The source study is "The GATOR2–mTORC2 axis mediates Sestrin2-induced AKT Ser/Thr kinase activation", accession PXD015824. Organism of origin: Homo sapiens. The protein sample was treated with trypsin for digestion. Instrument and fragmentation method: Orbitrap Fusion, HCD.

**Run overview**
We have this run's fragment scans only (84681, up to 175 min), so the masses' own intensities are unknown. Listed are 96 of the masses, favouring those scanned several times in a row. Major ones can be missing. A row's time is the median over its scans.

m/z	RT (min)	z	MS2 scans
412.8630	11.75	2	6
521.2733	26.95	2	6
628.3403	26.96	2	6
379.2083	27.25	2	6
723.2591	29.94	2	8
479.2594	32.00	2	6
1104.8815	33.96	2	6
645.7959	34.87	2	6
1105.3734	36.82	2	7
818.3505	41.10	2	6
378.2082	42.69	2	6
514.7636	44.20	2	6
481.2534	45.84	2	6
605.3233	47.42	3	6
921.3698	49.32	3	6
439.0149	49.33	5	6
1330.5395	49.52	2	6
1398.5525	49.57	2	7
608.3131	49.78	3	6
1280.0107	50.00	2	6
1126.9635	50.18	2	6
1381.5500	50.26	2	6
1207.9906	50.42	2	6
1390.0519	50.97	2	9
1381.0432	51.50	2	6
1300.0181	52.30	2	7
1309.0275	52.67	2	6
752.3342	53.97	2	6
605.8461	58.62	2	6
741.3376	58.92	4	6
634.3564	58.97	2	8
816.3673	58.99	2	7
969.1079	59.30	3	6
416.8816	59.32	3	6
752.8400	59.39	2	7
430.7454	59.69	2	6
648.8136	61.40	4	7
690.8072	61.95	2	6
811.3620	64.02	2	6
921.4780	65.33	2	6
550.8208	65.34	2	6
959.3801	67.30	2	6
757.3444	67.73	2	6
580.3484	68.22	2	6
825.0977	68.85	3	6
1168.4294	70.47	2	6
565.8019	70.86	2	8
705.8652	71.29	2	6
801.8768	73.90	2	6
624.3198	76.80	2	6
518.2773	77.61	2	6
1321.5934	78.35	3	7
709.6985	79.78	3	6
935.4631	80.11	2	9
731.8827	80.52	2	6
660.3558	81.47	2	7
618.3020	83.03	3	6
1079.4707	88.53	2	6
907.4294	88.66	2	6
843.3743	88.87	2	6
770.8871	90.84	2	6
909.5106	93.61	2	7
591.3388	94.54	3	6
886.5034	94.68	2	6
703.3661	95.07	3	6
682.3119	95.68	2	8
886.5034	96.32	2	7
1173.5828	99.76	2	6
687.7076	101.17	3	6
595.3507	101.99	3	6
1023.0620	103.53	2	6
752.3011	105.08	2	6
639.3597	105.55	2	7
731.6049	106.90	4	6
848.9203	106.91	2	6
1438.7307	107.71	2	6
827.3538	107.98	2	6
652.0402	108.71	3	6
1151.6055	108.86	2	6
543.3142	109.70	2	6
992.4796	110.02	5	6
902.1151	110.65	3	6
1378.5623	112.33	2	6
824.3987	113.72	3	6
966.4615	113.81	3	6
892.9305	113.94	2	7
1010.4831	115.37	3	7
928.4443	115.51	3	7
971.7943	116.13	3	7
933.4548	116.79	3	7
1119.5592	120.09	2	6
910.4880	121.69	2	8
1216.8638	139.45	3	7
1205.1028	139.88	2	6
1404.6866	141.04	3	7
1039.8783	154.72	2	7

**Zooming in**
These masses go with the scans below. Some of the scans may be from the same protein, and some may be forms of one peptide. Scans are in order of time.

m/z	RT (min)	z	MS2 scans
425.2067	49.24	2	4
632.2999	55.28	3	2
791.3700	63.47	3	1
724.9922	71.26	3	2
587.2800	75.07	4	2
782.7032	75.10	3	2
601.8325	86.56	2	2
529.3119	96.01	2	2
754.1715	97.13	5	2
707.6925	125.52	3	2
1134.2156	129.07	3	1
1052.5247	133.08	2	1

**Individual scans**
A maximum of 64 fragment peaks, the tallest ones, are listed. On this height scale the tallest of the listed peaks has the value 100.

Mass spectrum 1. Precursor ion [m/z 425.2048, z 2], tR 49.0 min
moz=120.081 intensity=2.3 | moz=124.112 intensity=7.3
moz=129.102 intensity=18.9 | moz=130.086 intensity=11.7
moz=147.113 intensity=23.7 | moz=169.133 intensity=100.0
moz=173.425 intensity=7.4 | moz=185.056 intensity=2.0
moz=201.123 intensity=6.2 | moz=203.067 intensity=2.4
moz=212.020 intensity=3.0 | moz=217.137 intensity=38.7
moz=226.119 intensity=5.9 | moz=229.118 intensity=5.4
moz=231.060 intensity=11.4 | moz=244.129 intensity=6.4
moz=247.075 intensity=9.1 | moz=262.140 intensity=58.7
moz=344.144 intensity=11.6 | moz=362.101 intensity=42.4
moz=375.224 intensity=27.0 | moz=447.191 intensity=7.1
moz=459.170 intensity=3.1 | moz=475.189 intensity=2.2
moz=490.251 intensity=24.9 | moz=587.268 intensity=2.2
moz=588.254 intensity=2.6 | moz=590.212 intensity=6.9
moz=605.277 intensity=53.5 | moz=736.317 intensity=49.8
Fragment ions:
mz,ion
147.11,y1
262.14,y2
375.22,y3
490.25,y4
605.28,y5
736.32,y6
475.19,b4
129.10,y1-H2O
130.09,y1-NH3
244.13,y2-H2O
587.27,y5-H2O
588.25,y5-NH3
217.14,a2
447.19,a4
201.12,int DL-CO
203.07,int DD-CO
229.12,int DL
231.06,int DD
247.08,int MD
344.14,int DDL
362.10,int MDD
459.17,int DDLD
Potential peptides:
* LMDDLDK: 0.99

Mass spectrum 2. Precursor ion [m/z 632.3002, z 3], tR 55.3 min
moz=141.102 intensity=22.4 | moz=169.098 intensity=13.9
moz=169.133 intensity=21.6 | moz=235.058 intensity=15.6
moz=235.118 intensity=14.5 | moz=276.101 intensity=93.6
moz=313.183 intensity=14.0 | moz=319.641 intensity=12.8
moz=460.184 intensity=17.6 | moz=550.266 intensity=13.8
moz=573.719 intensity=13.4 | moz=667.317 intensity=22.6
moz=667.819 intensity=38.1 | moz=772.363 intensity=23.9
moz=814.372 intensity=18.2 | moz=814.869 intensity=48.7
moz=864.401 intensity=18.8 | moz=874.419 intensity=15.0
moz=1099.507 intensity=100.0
Fragment ions:
mz,ion
276.10,y2
460.18,y4
772.36,y7
1099.51,y10
550.27,y10++
667.32,y12++
814.37,y14++
169.10,b2
141.10,a2
235.12,int PH
Potential peptides:
* APVYMPHPETPSKPSPC[Carbamidomethyl]: 0.90

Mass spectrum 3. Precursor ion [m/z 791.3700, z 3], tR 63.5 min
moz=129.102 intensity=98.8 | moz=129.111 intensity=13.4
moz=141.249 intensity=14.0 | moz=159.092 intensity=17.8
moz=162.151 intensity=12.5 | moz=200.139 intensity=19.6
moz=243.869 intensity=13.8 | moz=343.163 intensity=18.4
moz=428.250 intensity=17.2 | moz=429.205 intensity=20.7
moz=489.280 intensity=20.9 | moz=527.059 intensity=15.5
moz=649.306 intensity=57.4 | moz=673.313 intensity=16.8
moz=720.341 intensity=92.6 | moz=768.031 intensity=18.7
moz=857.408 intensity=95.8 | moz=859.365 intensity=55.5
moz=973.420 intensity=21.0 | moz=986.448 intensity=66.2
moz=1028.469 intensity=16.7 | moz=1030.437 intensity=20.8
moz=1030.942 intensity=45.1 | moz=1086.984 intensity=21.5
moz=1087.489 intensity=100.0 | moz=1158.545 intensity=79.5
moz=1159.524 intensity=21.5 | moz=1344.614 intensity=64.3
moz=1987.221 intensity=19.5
Fragment ions:
mz,ion
489.28,y4
649.31,y5
720.34,y6
857.41,y7
429.21,y7++
986.45,y8
1087.49,y9
1158.55,y10
1344.61,y11
859.37,y14++
1030.44,y17++
1086.98,y18++
200.14,b2
428.25,b4
343.16,int LDN
159.09,W immonium
1030.94,y17++ 13C
Potential peptides:
* AKLDNLDEEWATEHAC[Carbamidomethyl]QVSR: 0.99

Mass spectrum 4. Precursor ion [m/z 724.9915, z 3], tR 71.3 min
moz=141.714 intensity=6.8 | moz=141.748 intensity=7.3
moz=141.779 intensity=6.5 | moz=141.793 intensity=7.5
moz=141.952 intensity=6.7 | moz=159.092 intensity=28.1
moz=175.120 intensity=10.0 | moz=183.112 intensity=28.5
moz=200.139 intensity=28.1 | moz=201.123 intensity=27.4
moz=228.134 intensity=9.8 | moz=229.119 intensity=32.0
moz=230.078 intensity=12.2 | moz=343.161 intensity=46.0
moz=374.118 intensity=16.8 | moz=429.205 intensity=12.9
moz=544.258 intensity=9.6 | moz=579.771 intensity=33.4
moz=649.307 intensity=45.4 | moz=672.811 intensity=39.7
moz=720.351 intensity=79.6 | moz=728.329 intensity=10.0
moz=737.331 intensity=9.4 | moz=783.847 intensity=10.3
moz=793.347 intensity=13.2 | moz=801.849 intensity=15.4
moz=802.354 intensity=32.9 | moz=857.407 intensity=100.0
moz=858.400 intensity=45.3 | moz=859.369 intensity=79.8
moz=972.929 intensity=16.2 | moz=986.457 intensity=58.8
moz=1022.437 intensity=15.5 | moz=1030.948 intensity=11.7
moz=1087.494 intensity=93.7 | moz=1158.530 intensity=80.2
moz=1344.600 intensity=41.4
Against scan 3, this peptide measures about 199.14 Da lighter. Shared peaks include that scan's y6, y7, y7++, y8, y9, y10, y11 and y14++. Moved by the same mass: that scan's b4 to 229.12 (b2 here).
Fragment ions:
mz,ion
175.12,y1
649.31,y5
720.35,y6
857.41,y7
429.21,y7++
986.46,y8
1087.49,y9
544.26,y9++
1158.53,y10
579.77,y10++
1344.60,y11
672.81,y11++
737.33,y12++
801.85,y13++
859.37,y14++
972.93,y16++
229.12,b2
343.16,b3
728.33,y12-H2O++
793.35,y13-NH3++
201.12,a2
200.14,int NL-CO
228.13,int NL
230.08,int DN
374.12,int DEE
159.09,W immonium
Potential peptides:
* LDNLDEEWATEHAC[Carbamidomethyl]QVSR: 0.99

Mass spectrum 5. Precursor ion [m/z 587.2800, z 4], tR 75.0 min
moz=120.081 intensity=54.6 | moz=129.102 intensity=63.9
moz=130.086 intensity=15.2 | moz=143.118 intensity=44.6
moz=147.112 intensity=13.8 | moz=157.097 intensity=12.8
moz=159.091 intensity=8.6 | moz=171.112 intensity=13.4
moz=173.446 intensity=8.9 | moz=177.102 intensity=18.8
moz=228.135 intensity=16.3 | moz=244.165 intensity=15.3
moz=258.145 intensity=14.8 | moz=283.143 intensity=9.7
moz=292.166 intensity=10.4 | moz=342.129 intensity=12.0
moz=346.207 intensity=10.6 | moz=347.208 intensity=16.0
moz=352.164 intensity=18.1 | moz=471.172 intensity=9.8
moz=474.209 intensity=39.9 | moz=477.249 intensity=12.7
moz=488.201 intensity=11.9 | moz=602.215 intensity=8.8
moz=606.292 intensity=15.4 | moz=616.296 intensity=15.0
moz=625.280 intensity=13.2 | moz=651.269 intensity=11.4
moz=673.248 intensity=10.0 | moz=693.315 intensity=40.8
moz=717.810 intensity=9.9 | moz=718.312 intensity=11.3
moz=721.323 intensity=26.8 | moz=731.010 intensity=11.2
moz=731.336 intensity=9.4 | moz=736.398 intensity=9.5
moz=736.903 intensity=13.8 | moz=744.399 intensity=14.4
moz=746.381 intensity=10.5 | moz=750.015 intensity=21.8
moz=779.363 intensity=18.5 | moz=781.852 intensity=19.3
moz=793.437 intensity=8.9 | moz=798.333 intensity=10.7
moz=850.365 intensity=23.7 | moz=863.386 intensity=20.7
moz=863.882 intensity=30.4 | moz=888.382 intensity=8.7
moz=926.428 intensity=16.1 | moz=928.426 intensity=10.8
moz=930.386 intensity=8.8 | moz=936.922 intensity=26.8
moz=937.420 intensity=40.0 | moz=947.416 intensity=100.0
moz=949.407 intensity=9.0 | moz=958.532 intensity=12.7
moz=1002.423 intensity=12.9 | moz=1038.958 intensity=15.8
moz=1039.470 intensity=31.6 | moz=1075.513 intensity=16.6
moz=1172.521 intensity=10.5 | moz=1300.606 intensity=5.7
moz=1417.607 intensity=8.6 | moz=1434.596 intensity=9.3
Fragment ions:
mz,ion
147.11,y1
346.21,y3
477.25,y4
606.29,y5
721.32,y6
850.37,y7
947.42,y8
474.21,y8++
1075.51,y9
1434.60,y12
717.81,y12++
781.85,y13++
863.39,y14++
936.92,y15++
1038.96,y17++
157.10,b2
130.09,y1-NH3
258.15,y2-NH3
352.16,y6-H2O++
930.39,y8-NH3
1172.52,y10-H2O
926.43,b16-H2O++
129.10,a2
143.12,int GL-CO
171.11,int GL
228.14,int GLG
292.17,int YK
342.13,int PED
471.17,int PEDE
488.20,int KDED
602.22,int PEDEM
673.25,int PEDEMA
120.08,F immonium
718.31,y12++ 13C
863.88,y14++ 13C
937.42,y15++ 13C
Potential peptides:
* VGLGFFYKDEDKPEDEMAQK: 0.99

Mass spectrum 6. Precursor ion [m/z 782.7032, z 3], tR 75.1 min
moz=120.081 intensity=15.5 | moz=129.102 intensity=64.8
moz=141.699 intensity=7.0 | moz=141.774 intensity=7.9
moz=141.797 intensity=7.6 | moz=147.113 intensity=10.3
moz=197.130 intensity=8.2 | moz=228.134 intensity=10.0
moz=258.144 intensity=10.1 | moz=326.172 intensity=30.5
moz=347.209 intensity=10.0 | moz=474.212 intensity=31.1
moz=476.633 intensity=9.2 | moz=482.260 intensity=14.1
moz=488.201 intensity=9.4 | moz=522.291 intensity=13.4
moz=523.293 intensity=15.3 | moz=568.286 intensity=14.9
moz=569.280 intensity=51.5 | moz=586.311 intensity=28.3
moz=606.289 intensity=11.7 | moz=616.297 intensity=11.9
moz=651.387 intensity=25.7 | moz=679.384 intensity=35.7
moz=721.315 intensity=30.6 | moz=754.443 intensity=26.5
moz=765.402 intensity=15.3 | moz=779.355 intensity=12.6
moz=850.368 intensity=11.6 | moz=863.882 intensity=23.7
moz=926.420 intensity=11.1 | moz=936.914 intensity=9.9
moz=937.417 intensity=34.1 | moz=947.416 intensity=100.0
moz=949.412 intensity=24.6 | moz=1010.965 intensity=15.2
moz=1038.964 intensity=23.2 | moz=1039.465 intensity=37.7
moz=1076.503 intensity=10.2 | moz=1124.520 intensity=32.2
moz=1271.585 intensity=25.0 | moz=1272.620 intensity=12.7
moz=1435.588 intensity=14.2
Same neutral mass as scan 5, in a different charge state and at about the same time. The peaks in common include that scan's y1, y5, y6, y7, y8, y8++, y15++ and y17++.
Fragment ions:
mz,ion
147.11,y1
606.29,y5
721.32,y6
850.37,y7
947.42,y8
474.21,y8++
936.91,y15++
1038.96,y17++
1271.59,b11
258.14,y2-NH3
926.42,b16-H2O++
129.10,a2
228.13,int GLG
488.20,int KDED
120.08,F immonium
1039.47,y17++ 13C
Potential peptides:
* VGLGFFYKDEDKPEDEMAQK: 0.90

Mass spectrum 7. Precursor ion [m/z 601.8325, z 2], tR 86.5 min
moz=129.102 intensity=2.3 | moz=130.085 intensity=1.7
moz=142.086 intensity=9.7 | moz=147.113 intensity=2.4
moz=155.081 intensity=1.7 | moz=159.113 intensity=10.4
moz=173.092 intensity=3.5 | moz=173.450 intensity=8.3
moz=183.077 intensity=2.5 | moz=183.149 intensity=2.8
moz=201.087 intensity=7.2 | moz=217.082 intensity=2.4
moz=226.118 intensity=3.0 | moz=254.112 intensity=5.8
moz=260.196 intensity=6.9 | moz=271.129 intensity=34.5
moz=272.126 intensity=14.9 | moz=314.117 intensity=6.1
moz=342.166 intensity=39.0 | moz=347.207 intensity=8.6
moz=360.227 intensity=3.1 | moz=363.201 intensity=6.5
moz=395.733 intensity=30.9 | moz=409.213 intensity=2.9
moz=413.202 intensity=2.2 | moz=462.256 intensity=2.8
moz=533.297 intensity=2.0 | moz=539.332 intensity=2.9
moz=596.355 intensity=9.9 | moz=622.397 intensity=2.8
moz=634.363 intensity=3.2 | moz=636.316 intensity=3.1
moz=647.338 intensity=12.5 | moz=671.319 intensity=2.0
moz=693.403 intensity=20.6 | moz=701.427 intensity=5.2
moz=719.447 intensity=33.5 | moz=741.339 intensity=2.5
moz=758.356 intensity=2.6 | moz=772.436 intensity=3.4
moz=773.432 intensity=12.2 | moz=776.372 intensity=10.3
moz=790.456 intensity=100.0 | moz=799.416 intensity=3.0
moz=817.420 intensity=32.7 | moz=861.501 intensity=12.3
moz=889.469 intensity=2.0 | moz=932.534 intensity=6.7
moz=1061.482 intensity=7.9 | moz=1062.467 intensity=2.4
Fragment ions:
mz,ion
539.33,y5
596.36,y6
693.40,y7
347.21,y7++
790.46,y8
395.73,y8++
861.50,y9
932.53,y10
142.09,b1
271.13,b2
342.17,b3
413.20,b4
773.43,y8-NH3
155.08,int PG
173.09,int EA-CO
183.08,int EA-H2O
201.09,int EA
254.11,int EAA-H2O
272.13,int EAA
Potential peptides:
* [Acetyl]-VEAAPPGPGPLR: 0.99

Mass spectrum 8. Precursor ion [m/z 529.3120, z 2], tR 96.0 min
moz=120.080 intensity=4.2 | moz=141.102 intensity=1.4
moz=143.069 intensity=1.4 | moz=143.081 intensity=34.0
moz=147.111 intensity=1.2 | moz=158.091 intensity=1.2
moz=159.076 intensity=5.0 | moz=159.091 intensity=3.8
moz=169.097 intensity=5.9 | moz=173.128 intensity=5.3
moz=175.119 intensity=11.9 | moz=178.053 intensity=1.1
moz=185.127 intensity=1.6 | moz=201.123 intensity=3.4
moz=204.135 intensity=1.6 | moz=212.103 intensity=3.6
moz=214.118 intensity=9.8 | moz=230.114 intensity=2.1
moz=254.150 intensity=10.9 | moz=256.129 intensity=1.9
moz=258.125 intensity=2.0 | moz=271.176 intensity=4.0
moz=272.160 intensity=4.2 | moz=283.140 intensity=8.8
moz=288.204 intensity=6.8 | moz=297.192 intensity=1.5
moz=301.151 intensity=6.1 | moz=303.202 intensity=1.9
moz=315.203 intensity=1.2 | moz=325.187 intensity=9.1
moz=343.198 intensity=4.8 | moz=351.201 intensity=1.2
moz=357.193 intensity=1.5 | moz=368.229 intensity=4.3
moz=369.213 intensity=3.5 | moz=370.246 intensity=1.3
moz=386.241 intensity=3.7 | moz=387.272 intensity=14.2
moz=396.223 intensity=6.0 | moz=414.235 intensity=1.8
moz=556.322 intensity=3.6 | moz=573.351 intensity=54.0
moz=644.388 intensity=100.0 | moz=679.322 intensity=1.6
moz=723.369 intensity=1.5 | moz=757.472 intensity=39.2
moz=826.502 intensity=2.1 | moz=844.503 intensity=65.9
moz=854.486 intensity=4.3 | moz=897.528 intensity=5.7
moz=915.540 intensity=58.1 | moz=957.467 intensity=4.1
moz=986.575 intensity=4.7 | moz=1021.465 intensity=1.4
Fragment ions:
mz,ion
175.12,y1
288.20,y2
387.27,y3
573.35,y4
644.39,y5
757.47,y6
844.50,y7
915.54,y8
986.58,y9
143.08,b2
214.12,b3
301.15,b4
414.24,b5
158.09,y1-NH3
271.18,y2-NH3
370.25,y3-NH3
556.32,y4-NH3
826.50,y7-H2O
897.53,y8-H2O
283.14,b4-H2O
396.22,b5-H2O
386.24,a5
159.08,int AS
173.13,int SL-CO
185.13,int LA
201.12,int SL
212.10,int AAS-H2O
230.11,int AAS
254.15,int ASL-H2O
258.13,int AW
272.16,int ASL
343.20,int AASL
357.19,int AWV
159.09,W immonium
Potential peptides:
* AAASLAWVLR: 0.99

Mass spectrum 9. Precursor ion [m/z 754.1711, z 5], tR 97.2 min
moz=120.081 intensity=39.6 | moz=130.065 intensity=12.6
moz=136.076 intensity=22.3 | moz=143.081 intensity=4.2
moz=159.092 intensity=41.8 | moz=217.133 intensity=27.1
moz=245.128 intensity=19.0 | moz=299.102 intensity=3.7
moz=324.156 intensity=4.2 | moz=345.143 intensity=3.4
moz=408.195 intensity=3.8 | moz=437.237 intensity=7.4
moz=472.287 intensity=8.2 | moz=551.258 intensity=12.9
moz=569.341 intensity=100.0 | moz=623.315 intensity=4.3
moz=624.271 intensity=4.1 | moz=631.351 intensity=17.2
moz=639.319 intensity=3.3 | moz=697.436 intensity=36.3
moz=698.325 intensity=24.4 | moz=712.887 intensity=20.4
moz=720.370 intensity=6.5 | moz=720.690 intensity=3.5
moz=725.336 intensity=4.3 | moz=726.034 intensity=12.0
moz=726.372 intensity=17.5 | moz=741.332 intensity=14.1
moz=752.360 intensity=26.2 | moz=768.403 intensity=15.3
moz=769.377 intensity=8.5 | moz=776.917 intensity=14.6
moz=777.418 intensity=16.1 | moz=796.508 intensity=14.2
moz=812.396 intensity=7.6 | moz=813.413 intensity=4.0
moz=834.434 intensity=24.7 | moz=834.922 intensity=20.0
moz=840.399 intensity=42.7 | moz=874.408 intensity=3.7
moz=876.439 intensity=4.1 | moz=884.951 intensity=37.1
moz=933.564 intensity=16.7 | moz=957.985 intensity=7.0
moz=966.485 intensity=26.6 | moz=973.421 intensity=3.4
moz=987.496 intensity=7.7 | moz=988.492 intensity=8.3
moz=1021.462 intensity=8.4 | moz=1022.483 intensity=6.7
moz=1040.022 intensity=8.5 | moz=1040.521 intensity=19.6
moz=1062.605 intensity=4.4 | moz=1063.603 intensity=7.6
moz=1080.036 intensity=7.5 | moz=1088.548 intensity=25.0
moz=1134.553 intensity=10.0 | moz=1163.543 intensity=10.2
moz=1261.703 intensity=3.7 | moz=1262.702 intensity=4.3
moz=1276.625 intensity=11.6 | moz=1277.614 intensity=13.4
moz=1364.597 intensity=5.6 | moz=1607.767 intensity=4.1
Fragment ions:
mz,ion
472.29,y4
569.34,y5
697.44,y6
796.51,y7
933.56,y8
1062.61,y9
1261.70,y11
631.35,y11++
712.89,y12++
776.92,y13++
834.43,y14++
884.95,y15++
966.49,y16++
1040.02,y17++
1088.55,y18++
726.03,y18+++
143.08,b2
741.33,b8
840.40,b9
1163.54,b12
1276.63,b13
768.40,y13-NH3++
876.44,y15-NH3++
1080.04,y18-NH3++
217.13,int PF-CO
245.13,int PF
324.16,int PPE
345.14,int TDQ
408.20,int PFY
437.24,int PPEL
623.32,int PPELW
624.27,int PFYTD
752.36,int PPELWE
120.08,F immonium
136.08,Y immonium
159.09,W immonium
726.37,y18+++ 13C
777.42,y13++ 13C
1040.52,y17++ 13C
1262.70,y11 13C
Potential peptides:
* AAFGGAEHVPPELWEPFYTDQYAQEHVKPPVTR: 0.99

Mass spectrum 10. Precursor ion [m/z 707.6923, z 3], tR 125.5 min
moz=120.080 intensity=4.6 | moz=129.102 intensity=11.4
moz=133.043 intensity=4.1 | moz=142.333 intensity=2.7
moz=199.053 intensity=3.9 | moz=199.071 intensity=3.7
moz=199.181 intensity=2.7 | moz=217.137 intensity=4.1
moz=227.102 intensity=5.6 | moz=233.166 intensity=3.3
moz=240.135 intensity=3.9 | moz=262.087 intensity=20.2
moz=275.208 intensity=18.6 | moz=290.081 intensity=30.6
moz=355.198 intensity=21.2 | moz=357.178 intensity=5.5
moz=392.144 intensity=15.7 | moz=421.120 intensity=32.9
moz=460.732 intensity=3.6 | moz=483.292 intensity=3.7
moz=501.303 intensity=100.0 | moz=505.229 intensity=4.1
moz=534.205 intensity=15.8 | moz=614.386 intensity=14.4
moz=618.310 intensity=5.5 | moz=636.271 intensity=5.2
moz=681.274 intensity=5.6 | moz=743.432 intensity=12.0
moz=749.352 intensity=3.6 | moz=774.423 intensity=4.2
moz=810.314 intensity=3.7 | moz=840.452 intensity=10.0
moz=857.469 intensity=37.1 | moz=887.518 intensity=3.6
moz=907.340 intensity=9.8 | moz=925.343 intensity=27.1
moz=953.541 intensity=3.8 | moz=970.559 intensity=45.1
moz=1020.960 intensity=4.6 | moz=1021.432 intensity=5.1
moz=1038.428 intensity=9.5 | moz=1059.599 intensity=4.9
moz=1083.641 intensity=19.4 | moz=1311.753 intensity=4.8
Fragment ions:
mz,ion
275.21,y2
501.30,y4
614.39,y5
743.43,y6
857.47,y7
970.56,y8
1083.64,y9
1311.75,y11
290.08,b2
421.12,b3
534.21,b4
681.27,b5
810.31,b6
925.34,b7
1038.43,b8
129.10,y1-H2O
483.29,y4-H2O
840.45,y7-NH3
907.34,b7-H2O
133.04,a1
262.09,a2
227.10,int PE
355.20,int PEK
357.18,int LNE
392.14,int FED
505.23,int LFED
120.08,F immonium
Potential peptides:
* C[Carbamidomethyl]EMLFEDLLLNEIPEKK: 0.99

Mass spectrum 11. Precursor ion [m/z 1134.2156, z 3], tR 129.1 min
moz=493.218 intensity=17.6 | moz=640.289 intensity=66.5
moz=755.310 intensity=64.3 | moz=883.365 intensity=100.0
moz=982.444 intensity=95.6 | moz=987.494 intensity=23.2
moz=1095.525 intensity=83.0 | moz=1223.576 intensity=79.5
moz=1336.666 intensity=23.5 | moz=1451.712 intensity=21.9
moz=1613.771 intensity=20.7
Fragment ions:
mz,ion
493.22,y4
640.29,y5
755.31,y6
883.37,y7
982.44,y8
1095.53,y9
1223.58,y10
1336.67,y11
1613.77,y13
987.49,b8
Potential peptides:
* LEEVC[Carbamidomethyl]LKDPMSVADSLYNLQLVQDFC[Carbamidomethyl]ASR: 0.90

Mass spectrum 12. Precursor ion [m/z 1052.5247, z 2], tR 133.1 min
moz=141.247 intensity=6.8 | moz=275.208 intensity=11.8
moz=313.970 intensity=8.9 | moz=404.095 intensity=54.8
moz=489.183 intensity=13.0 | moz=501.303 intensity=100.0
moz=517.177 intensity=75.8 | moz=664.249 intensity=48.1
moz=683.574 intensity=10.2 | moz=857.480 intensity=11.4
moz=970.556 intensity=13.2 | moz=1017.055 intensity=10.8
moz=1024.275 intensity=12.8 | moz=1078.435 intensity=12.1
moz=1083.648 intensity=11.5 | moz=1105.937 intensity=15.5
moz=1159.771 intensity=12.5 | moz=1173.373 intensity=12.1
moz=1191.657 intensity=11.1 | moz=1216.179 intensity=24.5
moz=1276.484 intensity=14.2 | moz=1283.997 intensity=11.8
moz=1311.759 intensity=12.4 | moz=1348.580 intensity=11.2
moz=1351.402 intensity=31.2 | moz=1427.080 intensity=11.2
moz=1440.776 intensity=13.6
Compared with scan 10, this peptide measures about 17.02 Da lighter. The peaks in common include scan 10's y2, y4, y7, y8, y9 and y11. Shifted by that mass: scan 10's b3 to 404.10, b4 to 517.18, b5 to 664.25.
Fragment ions:
mz,ion
275.21,y2
501.30,y4
857.48,y7
970.56,y8
1083.65,y9
1311.76,y11
1440.78,y12
404.10,b3
517.18,b4
664.25,b5
489.18,a4
Potential peptides:
* C[Pyro-carbamidomethyl]EMLFEDLLLNEIPEKK: 0.70

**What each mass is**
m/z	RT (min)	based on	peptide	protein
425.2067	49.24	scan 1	LMDDLDK	CAMSAP3
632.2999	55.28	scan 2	APVYMPHPETPSKPSPC[Carbamidomethyl]	CAMSAP3
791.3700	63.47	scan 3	AKLDNLDEEWATEHAC[Carbamidomethyl]QVSR	ODR4
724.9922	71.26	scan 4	LDNLDEEWATEHAC[Carbamidomethyl]QVSR	ODR4
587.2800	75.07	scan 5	VGLGFFYKDEDKPEDEMAQK	CAMSAP3
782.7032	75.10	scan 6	VGLGFFYKDEDKPEDEMAQK	CAMSAP3
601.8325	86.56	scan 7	[Acetyl]-VEAAPPGPGPLR	CAMSAP3
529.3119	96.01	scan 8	AAASLAWVLR	CAMSAP3
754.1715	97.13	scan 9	AAFGGAEHVPPELWEPFYTDQYAQEHVKPPVTR	CAMSAP3
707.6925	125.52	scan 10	C[Carbamidomethyl]EMLFEDLLLNEIPEKK	ODR4
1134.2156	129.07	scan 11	LEEVC[Carbamidomethyl]LKDPMSVADSLYNLQLVQDFC[Carbamidomethyl]ASR	CAMSAP3
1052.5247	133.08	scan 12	C[Pyro-carbamidomethyl]EMLFEDLLLNEIPEKK (uncertain)	ODR4, if the peptide is right

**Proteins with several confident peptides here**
- Scans 1, 2, 5, 6, 7, 8, 9 and 11: 7 peptides of Calmodulin-regulated spectrin-associated protein 3 (CAMSAP3, Q9P1Y5). These scans cover residues 2-13, 34-76, 252-280, 516-532, 883-902 and 990-996 of its 1249 residues.
- Scans 3, 4 and 10: 3 peptides of Protein odr-4 homolog (ODR4, Q5SWX8). These scans cover residues 62-81 and 317-333 of its 454 residues. Scan 12 may belong here too.